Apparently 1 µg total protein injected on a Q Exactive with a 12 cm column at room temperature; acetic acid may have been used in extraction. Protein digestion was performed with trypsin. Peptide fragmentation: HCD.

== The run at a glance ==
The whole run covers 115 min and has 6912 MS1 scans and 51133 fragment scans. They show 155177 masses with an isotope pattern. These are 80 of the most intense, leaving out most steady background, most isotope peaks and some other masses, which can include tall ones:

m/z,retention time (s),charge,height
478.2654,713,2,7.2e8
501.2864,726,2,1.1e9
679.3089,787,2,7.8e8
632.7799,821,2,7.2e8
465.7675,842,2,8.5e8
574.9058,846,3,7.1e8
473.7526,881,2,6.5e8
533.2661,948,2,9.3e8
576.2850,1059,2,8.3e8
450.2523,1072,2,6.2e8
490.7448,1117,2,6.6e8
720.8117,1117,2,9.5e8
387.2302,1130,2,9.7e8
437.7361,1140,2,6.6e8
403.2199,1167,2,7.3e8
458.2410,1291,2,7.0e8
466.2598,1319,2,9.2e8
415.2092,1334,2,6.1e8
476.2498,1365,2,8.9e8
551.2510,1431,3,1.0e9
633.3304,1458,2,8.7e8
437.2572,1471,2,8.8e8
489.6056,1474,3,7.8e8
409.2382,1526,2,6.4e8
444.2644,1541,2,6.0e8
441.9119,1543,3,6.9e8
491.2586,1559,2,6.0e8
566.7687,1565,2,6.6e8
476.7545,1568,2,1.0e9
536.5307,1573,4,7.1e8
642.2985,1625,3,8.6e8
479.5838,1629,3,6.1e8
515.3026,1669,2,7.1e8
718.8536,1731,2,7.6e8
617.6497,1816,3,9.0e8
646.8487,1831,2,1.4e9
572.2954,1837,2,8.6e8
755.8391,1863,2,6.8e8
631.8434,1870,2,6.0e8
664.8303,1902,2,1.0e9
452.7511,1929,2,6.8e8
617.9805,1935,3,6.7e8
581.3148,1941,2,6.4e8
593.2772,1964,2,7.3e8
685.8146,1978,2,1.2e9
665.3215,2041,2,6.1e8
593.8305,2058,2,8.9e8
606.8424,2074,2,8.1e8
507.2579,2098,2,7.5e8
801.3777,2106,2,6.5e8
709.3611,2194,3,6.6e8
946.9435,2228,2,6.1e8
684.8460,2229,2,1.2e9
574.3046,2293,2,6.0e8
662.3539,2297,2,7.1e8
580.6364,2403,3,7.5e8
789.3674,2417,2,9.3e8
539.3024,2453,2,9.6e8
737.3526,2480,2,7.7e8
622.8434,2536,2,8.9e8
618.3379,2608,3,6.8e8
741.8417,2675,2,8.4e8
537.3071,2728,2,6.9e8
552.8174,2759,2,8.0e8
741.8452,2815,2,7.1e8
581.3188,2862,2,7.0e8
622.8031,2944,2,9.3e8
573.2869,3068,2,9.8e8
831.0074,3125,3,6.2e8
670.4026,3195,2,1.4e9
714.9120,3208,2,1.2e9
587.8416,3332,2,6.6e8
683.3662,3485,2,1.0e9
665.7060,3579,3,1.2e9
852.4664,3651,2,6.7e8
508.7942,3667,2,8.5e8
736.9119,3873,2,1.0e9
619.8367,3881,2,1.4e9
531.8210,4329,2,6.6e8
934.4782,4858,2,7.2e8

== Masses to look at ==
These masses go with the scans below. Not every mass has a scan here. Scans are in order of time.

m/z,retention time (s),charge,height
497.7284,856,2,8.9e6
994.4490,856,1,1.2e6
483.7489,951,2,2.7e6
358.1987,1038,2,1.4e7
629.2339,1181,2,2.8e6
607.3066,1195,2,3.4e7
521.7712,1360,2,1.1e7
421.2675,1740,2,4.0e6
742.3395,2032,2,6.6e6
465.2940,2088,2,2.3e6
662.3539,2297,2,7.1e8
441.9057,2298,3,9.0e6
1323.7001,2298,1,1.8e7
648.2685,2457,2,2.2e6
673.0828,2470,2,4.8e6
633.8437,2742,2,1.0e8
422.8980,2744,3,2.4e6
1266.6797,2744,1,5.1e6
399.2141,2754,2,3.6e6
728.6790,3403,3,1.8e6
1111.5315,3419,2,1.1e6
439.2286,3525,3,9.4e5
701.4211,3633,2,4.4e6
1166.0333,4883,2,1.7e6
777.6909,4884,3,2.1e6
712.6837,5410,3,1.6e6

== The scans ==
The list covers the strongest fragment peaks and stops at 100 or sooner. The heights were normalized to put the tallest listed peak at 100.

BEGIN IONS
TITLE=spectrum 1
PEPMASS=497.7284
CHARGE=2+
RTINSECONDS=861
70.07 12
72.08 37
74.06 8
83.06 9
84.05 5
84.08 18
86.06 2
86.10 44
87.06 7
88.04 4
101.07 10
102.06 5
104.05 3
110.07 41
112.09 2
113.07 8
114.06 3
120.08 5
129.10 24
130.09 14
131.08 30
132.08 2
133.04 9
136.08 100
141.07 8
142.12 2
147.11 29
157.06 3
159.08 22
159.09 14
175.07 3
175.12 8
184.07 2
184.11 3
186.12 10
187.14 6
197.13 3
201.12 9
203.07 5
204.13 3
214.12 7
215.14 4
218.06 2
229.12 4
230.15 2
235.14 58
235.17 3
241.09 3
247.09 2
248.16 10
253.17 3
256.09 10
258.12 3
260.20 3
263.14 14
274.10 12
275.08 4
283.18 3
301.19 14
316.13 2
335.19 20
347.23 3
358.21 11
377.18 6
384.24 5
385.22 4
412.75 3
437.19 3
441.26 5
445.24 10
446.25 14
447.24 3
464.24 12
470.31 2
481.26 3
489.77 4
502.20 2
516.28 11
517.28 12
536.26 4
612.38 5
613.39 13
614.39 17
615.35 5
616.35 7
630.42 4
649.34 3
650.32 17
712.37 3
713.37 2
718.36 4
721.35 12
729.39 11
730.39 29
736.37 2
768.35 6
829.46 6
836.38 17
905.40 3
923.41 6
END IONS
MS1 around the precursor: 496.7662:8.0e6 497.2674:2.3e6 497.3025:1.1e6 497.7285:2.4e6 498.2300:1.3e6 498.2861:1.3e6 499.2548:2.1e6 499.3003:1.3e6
Plausible peptides:
  ASDAWESTK: highly likely, 95%
Marked peaks: 147.11: y1, 248.16: y2, 335.19: y3, 464.24: y4, 650.32: y5, 721.35: y6, 836.38: y7, 923.41: y8, 159.08: b2, 274.10: b3, 129.10: y1-H2O, 130.09: y1-NH3, 230.15: y2-H2O, 905.40: y8-H2O, 141.07: b2-H2O, 256.09: b3-H2O, 131.08: a2, 502.20: DAWE internal, 74.06: immonium T, 84.05: immonium E-H2O, 84.08: immonium K-NH3, 88.04: immonium D, 102.06: immonium E, 159.09: immonium W
Probable second peptide in the scan: YVNVASGPGK/2 at m/z 496.26, with 204.13: y2, 263.14: b2, 301.19: y3, 358.21: y4, 377.18: b3, 445.24: y5, 516.28: y6, 729.39: y8

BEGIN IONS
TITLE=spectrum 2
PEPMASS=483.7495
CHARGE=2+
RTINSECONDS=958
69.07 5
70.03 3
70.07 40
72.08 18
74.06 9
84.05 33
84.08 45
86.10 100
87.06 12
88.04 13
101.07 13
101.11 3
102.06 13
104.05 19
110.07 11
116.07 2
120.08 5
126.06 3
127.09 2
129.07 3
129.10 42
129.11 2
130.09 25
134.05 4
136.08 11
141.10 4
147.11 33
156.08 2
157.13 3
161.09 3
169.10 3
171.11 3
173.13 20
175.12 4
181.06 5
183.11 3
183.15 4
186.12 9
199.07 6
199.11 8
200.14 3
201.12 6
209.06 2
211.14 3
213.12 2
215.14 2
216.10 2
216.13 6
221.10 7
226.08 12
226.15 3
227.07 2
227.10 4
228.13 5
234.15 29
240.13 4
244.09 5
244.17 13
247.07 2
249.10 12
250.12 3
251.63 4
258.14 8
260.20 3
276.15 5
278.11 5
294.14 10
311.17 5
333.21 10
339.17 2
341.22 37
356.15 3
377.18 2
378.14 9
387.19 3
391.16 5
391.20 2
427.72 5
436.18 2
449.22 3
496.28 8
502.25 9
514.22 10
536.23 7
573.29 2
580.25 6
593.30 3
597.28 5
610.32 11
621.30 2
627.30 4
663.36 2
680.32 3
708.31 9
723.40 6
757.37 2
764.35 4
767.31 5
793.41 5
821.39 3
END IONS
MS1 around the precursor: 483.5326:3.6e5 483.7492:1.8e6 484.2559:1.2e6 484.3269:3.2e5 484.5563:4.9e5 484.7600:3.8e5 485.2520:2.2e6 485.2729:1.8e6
Plausible peptides:
  ENINYVSK: almost certain, 99%
Marked peaks: 147.11: y1, 234.15: y2, 333.21: y3, 496.28: y4, 610.32: y5, 723.40: y6, 244.09: b2, 129.10: y1-H2O, 130.09: y1-NH3, 216.13: y2-H2O, 593.30: y5-NH3, 226.08: b2-H2O, 227.07: b2-NH3, 339.17: b3-H2O, 102.06: a1, 216.10: a2, 377.18: NYV internal, 72.08: immonium V, 84.05: immonium E-H2O, 84.08: immonium K-NH3, 86.10: immonium L/I, 87.06: immonium N, 101.11: immonium K, 136.08: immonium Y

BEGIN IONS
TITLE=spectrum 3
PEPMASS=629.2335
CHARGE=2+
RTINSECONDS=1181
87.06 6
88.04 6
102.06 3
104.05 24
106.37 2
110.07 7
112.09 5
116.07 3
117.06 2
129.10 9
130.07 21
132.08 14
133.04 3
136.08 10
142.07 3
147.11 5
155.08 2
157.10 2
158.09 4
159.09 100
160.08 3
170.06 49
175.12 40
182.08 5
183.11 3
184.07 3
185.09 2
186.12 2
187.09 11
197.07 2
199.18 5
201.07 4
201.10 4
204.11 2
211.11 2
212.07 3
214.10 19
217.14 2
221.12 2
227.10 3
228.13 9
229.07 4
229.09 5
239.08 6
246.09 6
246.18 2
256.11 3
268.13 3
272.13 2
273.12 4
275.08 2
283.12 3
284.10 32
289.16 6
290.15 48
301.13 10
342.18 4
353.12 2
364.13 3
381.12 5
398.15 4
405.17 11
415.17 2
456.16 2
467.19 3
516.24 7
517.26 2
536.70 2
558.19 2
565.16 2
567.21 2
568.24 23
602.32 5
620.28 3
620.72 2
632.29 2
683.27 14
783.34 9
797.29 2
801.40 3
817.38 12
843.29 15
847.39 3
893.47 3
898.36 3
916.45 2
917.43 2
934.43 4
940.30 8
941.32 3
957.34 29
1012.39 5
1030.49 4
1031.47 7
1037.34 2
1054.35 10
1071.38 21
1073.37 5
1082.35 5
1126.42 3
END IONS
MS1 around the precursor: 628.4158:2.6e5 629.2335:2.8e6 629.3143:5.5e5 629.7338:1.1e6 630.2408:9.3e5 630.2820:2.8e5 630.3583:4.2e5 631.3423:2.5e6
Plausible peptides:
  WNNC(cam)DYDDR: almost certain, 99%
Marked peaks: 175.12: y1, 290.15: y2, 405.17: y3, 568.24: y4, 683.27: y5, 843.29: y6, 957.34: y7, 1071.38: y8, 301.13: b2, 158.09: y1-NH3, 272.13: y2-H2O, 273.12: y2-NH3, 940.30: y7-NH3, 1054.35: y8-NH3, 283.12: b2-H2O, 284.10: b2-NH3, 398.15: b3-NH3, 620.72: parent-NH3++, 229.09: NN internal, 275.08: NC(cam) internal, 87.06: immonium N, 88.04: immonium D, 112.09: immonium R-NH3, 133.04: immonium C(cam), 136.08: immonium Y, 159.09: immonium W

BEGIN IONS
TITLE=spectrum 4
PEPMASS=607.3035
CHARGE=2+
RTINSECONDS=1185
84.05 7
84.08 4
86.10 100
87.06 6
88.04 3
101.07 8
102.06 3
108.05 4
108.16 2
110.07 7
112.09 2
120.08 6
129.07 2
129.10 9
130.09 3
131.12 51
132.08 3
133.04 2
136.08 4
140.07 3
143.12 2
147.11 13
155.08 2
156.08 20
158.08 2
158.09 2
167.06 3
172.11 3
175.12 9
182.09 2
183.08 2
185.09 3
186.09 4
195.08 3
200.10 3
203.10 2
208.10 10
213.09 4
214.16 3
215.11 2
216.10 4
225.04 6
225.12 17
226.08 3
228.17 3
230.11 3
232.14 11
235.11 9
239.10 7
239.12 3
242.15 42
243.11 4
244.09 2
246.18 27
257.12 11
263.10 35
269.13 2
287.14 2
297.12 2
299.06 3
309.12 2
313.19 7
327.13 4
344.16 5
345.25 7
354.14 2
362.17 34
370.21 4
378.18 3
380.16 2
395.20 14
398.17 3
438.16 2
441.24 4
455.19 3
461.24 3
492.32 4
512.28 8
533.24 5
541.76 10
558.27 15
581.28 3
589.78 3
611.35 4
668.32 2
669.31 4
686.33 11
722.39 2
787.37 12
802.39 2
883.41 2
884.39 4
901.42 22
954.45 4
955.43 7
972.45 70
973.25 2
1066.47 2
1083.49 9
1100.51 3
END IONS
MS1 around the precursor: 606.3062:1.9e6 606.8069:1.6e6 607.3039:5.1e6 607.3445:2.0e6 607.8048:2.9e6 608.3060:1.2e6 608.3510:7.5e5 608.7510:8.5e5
Plausible peptides:
  LQANTQYYGR: almost certain, 99%
Marked peaks: 175.12: y1, 232.14: y2, 395.20: y3, 558.27: y4, 686.33: y5, 787.37: y6, 901.42: y7, 972.45: y8, 1100.51: y9, 242.15: b2, 313.19: b3, 158.09: y1-NH3, 215.11: y2-NH3, 378.18: y3-NH3, 669.31: y5-NH3, 883.41: y7-H2O, 884.39: y7-NH3, 954.45: y8-H2O, 955.43: y8-NH3, 1083.49: y9-NH3, 541.76: y9-H2O++, 225.12: b2-NH3, 214.16: a2, 172.11: QA-CO internal, 186.09: AN internal, 200.10: QA internal, 216.10: NT internal, 230.11: TQ internal, 269.13: ANT-H2O internal, 287.14: ANT internal, 327.13: YY internal, 344.16: NTQ internal, 455.19: QYY internal, 84.05: immonium Q-NH3, 86.10: immonium L/I, 87.06: immonium N, 101.07: immonium Q, 112.09: immonium R-NH3, 136.08: immonium Y

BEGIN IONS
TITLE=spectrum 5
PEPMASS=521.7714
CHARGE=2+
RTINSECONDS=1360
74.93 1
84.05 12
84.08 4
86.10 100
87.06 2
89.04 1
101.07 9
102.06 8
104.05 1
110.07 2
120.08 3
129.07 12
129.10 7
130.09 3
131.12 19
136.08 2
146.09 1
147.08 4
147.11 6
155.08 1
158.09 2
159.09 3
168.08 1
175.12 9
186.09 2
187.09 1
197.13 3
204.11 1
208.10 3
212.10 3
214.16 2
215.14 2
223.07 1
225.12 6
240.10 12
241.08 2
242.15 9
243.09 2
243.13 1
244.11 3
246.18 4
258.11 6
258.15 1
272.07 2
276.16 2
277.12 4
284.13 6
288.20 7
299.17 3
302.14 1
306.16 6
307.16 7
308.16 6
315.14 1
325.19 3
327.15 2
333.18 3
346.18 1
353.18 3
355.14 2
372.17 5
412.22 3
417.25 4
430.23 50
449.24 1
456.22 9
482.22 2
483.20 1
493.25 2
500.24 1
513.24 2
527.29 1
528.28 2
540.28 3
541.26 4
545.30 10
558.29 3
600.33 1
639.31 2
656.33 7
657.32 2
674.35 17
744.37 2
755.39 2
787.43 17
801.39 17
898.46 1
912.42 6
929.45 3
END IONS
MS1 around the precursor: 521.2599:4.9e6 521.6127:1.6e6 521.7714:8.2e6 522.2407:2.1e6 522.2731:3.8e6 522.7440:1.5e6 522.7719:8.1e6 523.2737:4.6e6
Plausible peptides:
  IQGWQPGEK: almost certain, 99%
Marked peaks: 147.11: y1, 276.16: y2, 333.18: y3, 430.23: y4, 558.29: y5, 744.37: y6, 801.39: y7, 929.45: y8, 242.15: b2, 299.17: b3, 129.10: y1-H2O, 130.09: y1-NH3, 258.15: y2-H2O, 412.22: y4-H2O, 540.28: y5-H2O, 541.26: y5-NH3, 912.42: y8-NH3, 456.22: y8-H2O++, 225.12: b2-NH3, 214.16: a2, 155.08: PG internal, 158.09: QG-CO internal, 186.09: QG internal, 244.11: GW internal, 284.13: PGE internal, 315.14: WQ internal, 372.17: QGW internal, 84.05: immonium E-H2O, 84.08: immonium K-NH3, 86.10: immonium L/I, 101.07: immonium Q, 102.06: immonium E, 159.09: immonium W

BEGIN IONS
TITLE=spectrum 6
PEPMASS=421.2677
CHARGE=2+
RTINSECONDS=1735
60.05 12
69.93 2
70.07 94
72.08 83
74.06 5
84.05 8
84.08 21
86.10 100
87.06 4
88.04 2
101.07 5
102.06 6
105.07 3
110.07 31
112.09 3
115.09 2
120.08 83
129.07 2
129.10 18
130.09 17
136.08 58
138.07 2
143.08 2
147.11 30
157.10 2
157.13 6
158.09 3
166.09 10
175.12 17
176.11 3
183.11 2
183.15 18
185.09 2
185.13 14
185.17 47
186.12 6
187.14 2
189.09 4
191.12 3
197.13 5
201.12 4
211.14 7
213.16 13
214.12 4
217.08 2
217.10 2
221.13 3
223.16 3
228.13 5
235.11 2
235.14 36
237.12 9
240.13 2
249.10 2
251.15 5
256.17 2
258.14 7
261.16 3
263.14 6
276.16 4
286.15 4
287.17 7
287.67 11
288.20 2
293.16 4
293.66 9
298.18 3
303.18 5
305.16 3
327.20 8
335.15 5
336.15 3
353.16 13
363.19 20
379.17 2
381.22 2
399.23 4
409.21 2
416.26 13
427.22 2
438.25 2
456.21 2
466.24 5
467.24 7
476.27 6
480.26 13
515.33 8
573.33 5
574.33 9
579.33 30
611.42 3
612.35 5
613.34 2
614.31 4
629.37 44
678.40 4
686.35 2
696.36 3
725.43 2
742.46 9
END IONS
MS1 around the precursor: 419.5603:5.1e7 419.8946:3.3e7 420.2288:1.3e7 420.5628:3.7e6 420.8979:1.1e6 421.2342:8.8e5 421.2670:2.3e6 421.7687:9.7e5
Plausible peptides:
  VLNVLQR: almost certain, 99%
Marked peaks: 175.12: y1, 303.18: y2, 416.26: y3, 515.33: y4, 629.37: y5, 742.46: y6, 213.16: b2, 327.20: b3, 158.09: y1-NH3, 286.15: y2-NH3, 399.23: y3-NH3, 612.35: y5-NH3, 725.43: y6-NH3, 185.17: a2, 72.08: immonium V, 84.05: immonium Q-NH3, 86.10: immonium L/I, 87.06: immonium N, 101.07: immonium Q, 112.09: immonium R-NH3

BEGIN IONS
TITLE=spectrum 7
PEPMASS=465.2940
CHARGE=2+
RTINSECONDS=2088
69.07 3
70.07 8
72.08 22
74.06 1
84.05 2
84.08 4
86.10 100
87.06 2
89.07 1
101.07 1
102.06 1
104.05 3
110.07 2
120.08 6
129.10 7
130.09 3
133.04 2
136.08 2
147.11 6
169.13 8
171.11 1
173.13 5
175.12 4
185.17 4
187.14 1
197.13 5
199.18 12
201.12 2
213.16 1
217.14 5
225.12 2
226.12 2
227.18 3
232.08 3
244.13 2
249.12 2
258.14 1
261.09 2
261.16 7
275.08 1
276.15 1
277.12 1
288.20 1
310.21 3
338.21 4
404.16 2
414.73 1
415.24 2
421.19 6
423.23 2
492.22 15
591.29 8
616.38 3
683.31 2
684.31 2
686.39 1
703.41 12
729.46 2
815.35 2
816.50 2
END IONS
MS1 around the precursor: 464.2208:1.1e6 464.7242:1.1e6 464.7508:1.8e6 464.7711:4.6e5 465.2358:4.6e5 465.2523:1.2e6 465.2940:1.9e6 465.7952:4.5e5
Plausible peptides:
  LLSNTILR: more likely than not, 80%
Marked peaks: 175.12: y1, 288.20: y2, 616.38: y5, 703.41: y6, 816.50: y7, 227.18: b2, 199.18: a2, 173.13: LS-CO internal, 201.12: LS internal, 74.06: immonium T, 86.10: immonium L/I, 87.06: immonium N

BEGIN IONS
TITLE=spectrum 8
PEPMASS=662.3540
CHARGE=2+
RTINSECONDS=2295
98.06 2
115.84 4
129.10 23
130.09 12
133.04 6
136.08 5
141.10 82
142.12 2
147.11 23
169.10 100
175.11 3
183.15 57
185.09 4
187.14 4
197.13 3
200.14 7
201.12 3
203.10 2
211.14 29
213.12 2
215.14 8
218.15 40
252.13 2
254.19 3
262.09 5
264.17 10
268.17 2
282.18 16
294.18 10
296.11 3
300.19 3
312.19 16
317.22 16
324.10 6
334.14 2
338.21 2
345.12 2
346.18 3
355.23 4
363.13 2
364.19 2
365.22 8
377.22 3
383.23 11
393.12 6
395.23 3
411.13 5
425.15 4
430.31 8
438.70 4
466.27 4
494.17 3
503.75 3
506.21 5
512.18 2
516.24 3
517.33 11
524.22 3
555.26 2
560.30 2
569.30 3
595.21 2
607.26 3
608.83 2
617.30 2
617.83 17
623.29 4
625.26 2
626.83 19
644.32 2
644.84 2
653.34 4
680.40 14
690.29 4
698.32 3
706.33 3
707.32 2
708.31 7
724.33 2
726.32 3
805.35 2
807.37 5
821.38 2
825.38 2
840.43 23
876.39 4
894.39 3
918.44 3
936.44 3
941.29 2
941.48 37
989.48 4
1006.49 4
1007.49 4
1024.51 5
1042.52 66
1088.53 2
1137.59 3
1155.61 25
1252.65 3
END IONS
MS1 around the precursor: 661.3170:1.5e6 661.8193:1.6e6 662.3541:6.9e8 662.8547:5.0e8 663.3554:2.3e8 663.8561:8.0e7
Plausible peptides:
  APLTTC(cam)YSLVAK: almost certain, 99%
Marked peaks: 147.11: y1, 218.15: y2, 317.22: y3, 430.31: y4, 517.33: y5, 680.40: y6, 840.43: y7, 941.48: y8, 1042.52: y9, 1155.61: y10, 1252.65: y11, 626.83: y11++, 169.10: b2, 282.18: b3, 383.23: b4, 807.37: b7, 1007.49: b9, 129.10: y1-H2O, 130.09: y1-NH3, 200.14: y2-H2O, 201.12: y2-NH3, 300.19: y3-NH3, 1024.51: y9-H2O, 1137.59: y10-H2O, 569.30: y10-H2O++, 617.83: y11-H2O++, 264.17: b3-H2O, 365.22: b4-H2O, 466.27: b5-H2O, 876.39: b8-H2O, 989.48: b9-H2O, 141.10: a2, 254.19: a3, 355.23: a4, 653.34: parent-H2O++, 175.11: TT-CO internal, 183.15: PL-CO internal, 185.09: TT-H2O internal, 187.14: LT-CO internal, 197.13: LT-H2O internal, 203.10: TT internal, 211.14: PL internal, 215.14: LT internal, 262.09: TC(cam) internal, 294.18: PLT-H2O internal, 296.11: C(cam)Y-CO internal, 312.19: PLT internal, 324.10: C(cam)Y internal, 345.12: TTC(cam)-H2O internal, 346.18: YSL-H2O internal, 363.13: TTC(cam) internal, 364.19: YSL internal, 393.12: C(cam)YS-H2O internal, 411.13: C(cam)YS internal, 425.15: TC(cam)Y internal, 512.18: TC(cam)YS internal, 524.22: C(cam)YSL internal, 133.04: immonium C(cam), 136.08: immonium Y

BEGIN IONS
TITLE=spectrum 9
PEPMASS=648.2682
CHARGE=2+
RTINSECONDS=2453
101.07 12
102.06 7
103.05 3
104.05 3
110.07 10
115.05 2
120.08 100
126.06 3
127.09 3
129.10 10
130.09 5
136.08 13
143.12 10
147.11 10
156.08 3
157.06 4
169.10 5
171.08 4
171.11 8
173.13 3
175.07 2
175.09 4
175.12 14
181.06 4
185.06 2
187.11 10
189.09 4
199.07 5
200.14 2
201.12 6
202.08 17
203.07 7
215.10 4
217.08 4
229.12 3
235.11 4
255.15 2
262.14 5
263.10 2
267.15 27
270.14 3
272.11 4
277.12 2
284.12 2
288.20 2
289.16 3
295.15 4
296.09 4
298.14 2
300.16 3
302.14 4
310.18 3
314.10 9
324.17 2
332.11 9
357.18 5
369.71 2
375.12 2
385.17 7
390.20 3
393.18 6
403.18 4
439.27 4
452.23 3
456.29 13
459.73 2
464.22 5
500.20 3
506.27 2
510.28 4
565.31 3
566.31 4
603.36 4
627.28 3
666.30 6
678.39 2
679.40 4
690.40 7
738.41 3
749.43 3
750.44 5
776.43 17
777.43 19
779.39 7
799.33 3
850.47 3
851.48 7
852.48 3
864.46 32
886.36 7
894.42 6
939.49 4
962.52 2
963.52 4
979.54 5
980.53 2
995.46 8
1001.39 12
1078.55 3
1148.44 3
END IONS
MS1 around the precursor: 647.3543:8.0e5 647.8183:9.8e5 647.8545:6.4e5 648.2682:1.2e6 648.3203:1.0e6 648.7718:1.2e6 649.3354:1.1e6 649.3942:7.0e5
Plausible peptides:
  FFDSGDYAMDK: almost certain, 99%
Marked peaks: 147.11: y1, 262.14: y2, 393.18: y3, 464.22: y4, 627.28: y5, 799.33: y7, 886.36: y8, 1001.39: y9, 1148.44: y10, 295.15: b2, 129.10: y1-H2O, 130.09: y1-NH3, 267.15: a2, 375.12: DSGD internal, 104.05: immonium M, 120.08: immonium F, 136.08: immonium Y

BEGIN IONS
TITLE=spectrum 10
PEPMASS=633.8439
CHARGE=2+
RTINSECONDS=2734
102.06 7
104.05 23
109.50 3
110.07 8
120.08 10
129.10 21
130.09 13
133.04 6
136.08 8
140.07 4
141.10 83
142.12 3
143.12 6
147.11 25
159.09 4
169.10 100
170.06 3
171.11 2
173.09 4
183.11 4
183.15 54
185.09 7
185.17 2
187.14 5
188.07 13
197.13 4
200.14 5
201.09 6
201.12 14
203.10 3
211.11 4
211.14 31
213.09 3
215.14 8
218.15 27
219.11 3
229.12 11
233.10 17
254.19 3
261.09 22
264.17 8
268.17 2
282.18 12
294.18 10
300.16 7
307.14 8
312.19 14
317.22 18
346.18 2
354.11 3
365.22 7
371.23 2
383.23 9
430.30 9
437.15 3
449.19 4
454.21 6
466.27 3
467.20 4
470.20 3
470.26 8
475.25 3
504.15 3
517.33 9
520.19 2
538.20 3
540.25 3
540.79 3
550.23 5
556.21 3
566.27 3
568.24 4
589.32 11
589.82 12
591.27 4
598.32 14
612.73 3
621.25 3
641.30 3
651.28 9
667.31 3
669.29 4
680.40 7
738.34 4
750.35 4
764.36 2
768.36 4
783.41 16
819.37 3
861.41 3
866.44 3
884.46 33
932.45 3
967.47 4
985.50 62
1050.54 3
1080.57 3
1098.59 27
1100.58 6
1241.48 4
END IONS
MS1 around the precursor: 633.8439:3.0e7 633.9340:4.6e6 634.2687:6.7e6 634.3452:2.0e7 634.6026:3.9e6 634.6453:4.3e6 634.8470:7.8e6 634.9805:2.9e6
Compared with scan 8, the neutral mass is about 57.02 Da lighter. Recurring here: that scan's b3, b4, y1, y2, y3, y4, y5 and y6. Moved by the same mass: scan 8's b7 to 750.35, y7 to 783.41, y8 to 884.46, y9 to 985.50, y10 to 1098.59.
Plausible peptides:
  APLTTCYSLVAK: almost certain, 99%
Marked peaks: 147.11: y1, 218.15: y2, 317.22: y3, 430.30: y4, 517.33: y5, 680.40: y6, 783.41: y7, 884.46: y8, 985.50: y9, 1098.59: y10, 598.32: y11++, 169.10: b2, 282.18: b3, 383.23: b4, 750.35: b7, 129.10: y1-H2O, 130.09: y1-NH3, 200.14: y2-H2O, 201.12: y2-NH3, 1080.57: y10-H2O, 540.79: y10-H2O++, 589.32: y11-H2O++, 264.17: b3-H2O, 365.22: b4-H2O, 466.27: b5-H2O, 819.37: b8-H2O, 141.10: a2, 254.19: a3, 143.12: VA-CO internal, 171.11: VA internal, 183.15: PL-CO internal, 185.09: TT-H2O internal, 187.14: LT-CO internal, 197.13: LT-H2O internal, 203.10: TT internal, 211.14: PL internal, 215.14: LT internal, 294.18: PLT-H2O internal, 312.19: PLT internal, 354.11: CYS internal, 371.23: SLVA internal, 467.20: CYSL internal, 136.08: immonium Y, 589.82: y11-H2O++ M+1

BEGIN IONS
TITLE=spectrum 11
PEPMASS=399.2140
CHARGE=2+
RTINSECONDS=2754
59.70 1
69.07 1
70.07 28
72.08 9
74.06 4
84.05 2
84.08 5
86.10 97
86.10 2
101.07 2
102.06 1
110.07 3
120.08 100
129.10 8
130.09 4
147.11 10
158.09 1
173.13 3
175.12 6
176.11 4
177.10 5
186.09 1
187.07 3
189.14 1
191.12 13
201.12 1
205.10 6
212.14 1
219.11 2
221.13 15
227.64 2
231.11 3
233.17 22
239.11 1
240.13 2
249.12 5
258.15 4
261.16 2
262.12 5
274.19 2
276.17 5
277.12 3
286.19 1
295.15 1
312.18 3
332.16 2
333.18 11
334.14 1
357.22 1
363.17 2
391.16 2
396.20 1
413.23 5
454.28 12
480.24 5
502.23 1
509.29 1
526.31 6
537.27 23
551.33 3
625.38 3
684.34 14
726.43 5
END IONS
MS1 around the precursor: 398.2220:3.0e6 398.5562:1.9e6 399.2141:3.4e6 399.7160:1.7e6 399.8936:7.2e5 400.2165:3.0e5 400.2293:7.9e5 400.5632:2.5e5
Plausible peptides:
  LFGFGEK: almost certain, 98%
Marked peaks: 147.11: y1, 333.18: y3, 480.24: y4, 537.27: y5, 684.34: y6, 261.16: b2, 129.10: y1-H2O, 130.09: y1-NH3, 258.15: y2-H2O, 233.17: a2, 177.10: FG-CO internal, 187.07: GE internal, 205.10: FG internal, 262.12: GFG internal, 334.14: FGE internal, 391.16: GFGE internal, 84.05: immonium E-H2O, 84.08: immonium K-NH3, 86.10: immonium L/I, 102.06: immonium E, 120.08: immonium F

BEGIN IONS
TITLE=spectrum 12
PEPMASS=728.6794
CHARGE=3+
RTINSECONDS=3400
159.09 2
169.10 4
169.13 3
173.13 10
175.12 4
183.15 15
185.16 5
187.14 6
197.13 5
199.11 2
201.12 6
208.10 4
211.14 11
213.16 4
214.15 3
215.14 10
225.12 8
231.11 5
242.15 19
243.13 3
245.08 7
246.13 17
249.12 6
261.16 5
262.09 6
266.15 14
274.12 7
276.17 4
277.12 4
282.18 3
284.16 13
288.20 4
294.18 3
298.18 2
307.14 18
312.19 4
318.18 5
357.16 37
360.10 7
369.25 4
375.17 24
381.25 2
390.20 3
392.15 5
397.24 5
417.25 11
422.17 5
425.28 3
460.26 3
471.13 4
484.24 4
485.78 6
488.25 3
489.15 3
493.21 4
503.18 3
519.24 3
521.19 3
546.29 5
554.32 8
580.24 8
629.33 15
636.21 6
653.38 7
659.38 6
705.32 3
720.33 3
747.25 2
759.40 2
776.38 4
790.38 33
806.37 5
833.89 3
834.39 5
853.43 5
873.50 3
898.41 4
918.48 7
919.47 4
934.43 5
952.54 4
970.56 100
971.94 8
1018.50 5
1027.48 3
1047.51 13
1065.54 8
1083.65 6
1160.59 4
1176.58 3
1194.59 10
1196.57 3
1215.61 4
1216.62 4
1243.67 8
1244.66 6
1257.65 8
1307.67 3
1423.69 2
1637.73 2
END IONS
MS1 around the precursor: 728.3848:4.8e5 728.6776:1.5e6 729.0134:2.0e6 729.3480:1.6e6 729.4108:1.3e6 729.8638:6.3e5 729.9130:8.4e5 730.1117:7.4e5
Plausible peptides:
  IQFEDEDIEFKPLSADC(cam)K: almost certain, 99%
Marked peaks: 307.14: y2, 422.17: y3, 493.21: y4, 580.24: y5, 790.38: y7, 918.48: y8, 1065.54: y9, 1194.59: y10, 1307.67: y11, 776.38: y13++, 833.89: y14++, 898.41: y15++, 971.94: y16++, 242.15: b2, 1176.58: y10-H2O, 225.12: b2-NH3, 214.15: a2, 298.18: PLS internal, 360.10: DED internal, 392.15: FED internal, 484.24: PLSAD internal, 489.15: EDED internal, 521.19: FEDE internal, 834.39: y14++ M+1
Probable second peptide in the scan: LTC(cam)IPTLLEVGNK/2 at m/z 729.41, with 215.14: b2, 261.16: y2, 318.18: y3, 375.17: b3, 417.25: y4, 488.25: b4, 546.29: y5, 659.38: y6, 873.50: y8, 970.56: y9, 1243.67: y11

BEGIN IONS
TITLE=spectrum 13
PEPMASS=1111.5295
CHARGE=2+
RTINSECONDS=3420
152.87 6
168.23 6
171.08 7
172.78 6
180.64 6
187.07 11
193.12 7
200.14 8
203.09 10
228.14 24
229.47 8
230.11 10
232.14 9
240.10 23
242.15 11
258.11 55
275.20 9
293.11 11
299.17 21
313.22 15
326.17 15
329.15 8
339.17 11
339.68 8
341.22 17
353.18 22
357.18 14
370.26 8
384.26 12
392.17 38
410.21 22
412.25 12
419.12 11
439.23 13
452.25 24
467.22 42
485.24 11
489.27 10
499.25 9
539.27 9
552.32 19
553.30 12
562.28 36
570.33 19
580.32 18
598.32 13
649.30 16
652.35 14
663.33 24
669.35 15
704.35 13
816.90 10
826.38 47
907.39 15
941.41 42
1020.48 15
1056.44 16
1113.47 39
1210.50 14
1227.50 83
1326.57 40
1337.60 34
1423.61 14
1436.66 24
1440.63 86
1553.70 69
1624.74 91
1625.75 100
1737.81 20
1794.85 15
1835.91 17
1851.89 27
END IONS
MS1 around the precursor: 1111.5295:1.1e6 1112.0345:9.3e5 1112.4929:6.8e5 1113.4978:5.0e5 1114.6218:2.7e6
Plausible peptides:
  EQLGGIALNVNGDDYTGIC(cam)GR: almost certain, 99%
Marked peaks: 232.14: y2, 392.17: y3, 562.28: y5, 663.33: y6, 826.38: y7, 941.41: y8, 1056.44: y9, 1113.47: y10, 1227.50: y11, 1326.57: y12, 1440.63: y13, 1553.70: y14, 1624.74: y15, 1737.81: y16, 1794.85: y17, 1851.89: y18, 258.11: b2, 485.24: b5, 598.32: b6, 669.35: b7, 1423.61: y13-NH3, 240.10: b2-H2O, 353.18: b3-H2O, 410.21: b4-H2O, 467.22: b5-H2O, 580.32: b6-H2O, 230.11: a2, 570.33: a6, 200.14: LN-CO internal, 228.14: LN internal, 242.15: QL internal, 299.17: QLG internal, 341.22: LGGI internal, 412.25: IALN internal, 1625.75: y15 M+1

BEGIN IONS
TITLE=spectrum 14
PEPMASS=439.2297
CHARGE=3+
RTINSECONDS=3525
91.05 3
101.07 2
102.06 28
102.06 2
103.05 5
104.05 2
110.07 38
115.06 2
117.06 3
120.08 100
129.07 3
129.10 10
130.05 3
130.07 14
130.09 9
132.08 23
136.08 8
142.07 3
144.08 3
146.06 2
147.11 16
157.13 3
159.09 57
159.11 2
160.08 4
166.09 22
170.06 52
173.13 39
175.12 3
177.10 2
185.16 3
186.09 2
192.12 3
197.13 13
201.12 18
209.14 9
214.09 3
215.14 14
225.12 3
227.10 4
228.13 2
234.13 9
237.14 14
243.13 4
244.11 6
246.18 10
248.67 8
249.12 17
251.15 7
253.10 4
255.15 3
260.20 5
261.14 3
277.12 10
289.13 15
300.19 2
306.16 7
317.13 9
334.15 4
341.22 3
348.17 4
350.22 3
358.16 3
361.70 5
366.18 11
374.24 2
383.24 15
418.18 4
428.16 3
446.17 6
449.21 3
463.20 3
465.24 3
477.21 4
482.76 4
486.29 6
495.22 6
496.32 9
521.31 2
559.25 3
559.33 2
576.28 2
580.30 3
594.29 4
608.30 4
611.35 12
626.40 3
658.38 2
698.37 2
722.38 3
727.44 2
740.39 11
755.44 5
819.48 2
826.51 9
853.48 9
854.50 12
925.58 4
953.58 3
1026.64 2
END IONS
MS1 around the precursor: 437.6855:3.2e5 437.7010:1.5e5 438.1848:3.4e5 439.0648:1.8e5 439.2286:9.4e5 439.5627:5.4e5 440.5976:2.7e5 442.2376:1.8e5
Plausible peptides:
  WFELEDLHVK: almost certain, 99%
Marked peaks: 147.11: y1, 246.18: y2, 383.24: y3, 192.12: y3++, 496.32: y4, 248.67: y4++, 611.35: y5, 740.39: y6, 853.48: y7, 334.15: b2, 463.20: b3, 576.28: b4, 129.10: y1-H2O, 130.09: y1-NH3, 722.38: y6-H2O, 361.70: y6-H2O++, 482.76: y8-H2O++, 306.16: a2, 350.22: LHV internal, 358.16: LED internal, 366.18: DLH internal, 465.24: DLHV internal, 495.22: EDLH internal, 102.06: immonium E, 110.07: immonium H, 120.08: immonium F, 159.09: immonium W

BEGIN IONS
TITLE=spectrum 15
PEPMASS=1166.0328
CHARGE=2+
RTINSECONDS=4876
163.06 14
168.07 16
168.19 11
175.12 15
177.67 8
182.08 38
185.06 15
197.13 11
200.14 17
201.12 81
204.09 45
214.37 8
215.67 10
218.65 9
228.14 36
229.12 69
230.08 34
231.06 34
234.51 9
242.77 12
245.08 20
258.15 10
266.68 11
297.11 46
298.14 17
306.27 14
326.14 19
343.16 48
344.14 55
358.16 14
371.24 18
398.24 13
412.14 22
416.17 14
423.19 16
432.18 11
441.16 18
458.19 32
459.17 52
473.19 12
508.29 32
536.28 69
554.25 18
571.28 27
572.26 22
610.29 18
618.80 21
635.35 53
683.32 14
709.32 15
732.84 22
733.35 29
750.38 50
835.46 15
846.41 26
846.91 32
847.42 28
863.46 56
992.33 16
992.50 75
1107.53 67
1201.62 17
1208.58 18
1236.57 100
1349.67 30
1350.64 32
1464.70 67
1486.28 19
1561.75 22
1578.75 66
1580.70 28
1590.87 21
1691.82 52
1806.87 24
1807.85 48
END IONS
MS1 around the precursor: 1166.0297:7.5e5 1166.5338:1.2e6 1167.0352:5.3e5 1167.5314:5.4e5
Plausible peptides:
  VDLAHVDLEDELDNIDLDDY: almost certain, 99%
Marked peaks: 182.08: y1, 297.11: y2, 412.14: y3, 536.28: b5, 635.35: b6, 750.38: b7, 863.46: b8, 992.50: b9, 1107.53: b10, 1236.57: b11, 618.80: b11++, 1349.67: b12, 1464.70: b13, 732.84: b13++, 1578.75: b14, 1691.82: b15, 846.41: b15++, 1806.87: b16, 508.29: a5, 1208.58: a11, 200.14: NI-CO internal, 201.12: DL-CO internal, 228.14: NI internal, 229.12: DL internal, 230.08: DN internal, 231.06: DD internal, 245.08: ED internal, 343.16: LDN internal, 344.14: DLD internal, 358.16: DLE internal, 458.19: DNID internal, 459.17: DLDD internal, 473.19: DLED internal, 846.91: b15++ M+1

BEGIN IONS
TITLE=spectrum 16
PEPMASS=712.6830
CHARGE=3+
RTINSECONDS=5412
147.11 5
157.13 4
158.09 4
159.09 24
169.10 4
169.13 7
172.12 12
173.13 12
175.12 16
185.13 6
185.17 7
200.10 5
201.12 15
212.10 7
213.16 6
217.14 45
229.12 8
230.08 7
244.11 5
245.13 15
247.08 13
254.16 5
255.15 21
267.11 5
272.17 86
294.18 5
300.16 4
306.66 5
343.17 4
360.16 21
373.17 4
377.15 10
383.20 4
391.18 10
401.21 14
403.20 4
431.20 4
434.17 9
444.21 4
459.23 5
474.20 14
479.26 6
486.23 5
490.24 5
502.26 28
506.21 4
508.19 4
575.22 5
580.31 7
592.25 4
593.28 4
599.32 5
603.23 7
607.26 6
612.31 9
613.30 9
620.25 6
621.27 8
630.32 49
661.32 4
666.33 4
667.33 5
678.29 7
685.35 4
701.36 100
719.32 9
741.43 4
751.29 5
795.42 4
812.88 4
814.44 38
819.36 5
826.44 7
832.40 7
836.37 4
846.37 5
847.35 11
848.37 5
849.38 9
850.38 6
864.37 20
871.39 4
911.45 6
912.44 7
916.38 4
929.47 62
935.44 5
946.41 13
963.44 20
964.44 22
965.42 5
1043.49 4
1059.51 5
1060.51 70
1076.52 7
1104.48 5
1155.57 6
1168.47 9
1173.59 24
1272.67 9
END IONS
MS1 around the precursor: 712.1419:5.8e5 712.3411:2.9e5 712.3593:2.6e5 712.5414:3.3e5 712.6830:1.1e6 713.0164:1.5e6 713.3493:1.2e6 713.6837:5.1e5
Plausible peptides:
  MINDFGWVIMDIAQTEPR: almost certain, 99%
Marked peaks: 175.12: y1, 272.17: y2, 401.21: y3, 502.26: y4, 630.32: y5, 701.36: y6, 814.44: y7, 929.47: y8, 1060.51: y9, 1173.59: y10, 1272.67: y11, 245.13: b2, 474.20: b4, 621.27: b5, 678.29: b6, 864.37: b7, 963.44: b8, 1076.52: b9, 158.09: y1-NH3, 254.16: y2-H2O, 255.15: y2-NH3, 383.20: y3-H2O, 612.31: y5-H2O, 613.30: y5-NH3, 306.66: y5-H2O++, 912.44: y8-NH3, 1043.49: y9-NH3, 846.37: b7-H2O, 847.35: b7-NH3, 946.41: b8-NH3, 217.14: a2, 836.37: a7, 935.44: a8, 157.13: IA-CO internal, 185.13: IA internal, 185.17: VI-CO internal, 200.10: AQ internal, 213.16: VI internal, 229.12: DI internal, 230.08: ND internal, 244.11: GW internal, 247.08: MD internal, 300.16: DIA internal, 343.17: GWV internal, 360.16: IMD internal, 377.15: NDF internal, 391.18: FGW internal, 431.20: MDIA internal, 434.17: NDFG internal, 459.23: VIMD internal, 490.24: FGWV internal, 506.21: DFGW internal, 159.09: immonium W, 964.44: b8 M+1
Probable second peptide in the scan: SLQDIIAILGM(ox)DELSEEDK/3 at m/z 712.36, with 147.11: y1, 201.12: b2, 444.21: b4, 607.26: y5, 849.38: y7, 1168.47: y10

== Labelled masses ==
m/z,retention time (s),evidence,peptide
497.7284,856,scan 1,ASDAWESTK
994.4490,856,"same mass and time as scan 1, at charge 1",ASDAWESTK
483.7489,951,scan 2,ENINYVSK
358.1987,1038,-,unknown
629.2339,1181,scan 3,WNNC(cam)DYDDR
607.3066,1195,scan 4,LQANTQYYGR
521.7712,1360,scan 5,IQGWQPGEK
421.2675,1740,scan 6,VLNVLQR
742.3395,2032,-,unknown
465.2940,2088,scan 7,LLSNTILR (uncertain)
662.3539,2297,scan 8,APLTTC(cam)YSLVAK
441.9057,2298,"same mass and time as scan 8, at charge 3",APLTTC(cam)YSLVAK
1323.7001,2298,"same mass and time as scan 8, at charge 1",APLTTC(cam)YSLVAK
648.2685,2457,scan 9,FFDSGDYAMDK
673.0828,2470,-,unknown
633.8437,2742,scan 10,APLTTCYSLVAK
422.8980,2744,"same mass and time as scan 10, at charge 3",APLTTCYSLVAK
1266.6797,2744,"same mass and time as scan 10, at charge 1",APLTTCYSLVAK
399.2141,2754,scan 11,LFGFGEK
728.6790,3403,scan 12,IQFEDEDIEFKPLSADC(cam)K
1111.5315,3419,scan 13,EQLGGIALNVNGDDYTGIC(cam)GR
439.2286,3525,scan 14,WFELEDLHVK
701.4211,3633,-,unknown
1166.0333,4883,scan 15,VDLAHVDLEDELDNIDLDDY
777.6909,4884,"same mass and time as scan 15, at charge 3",VDLAHVDLEDELDNIDLDDY
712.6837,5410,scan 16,MINDFGWVIMDIAQTEPR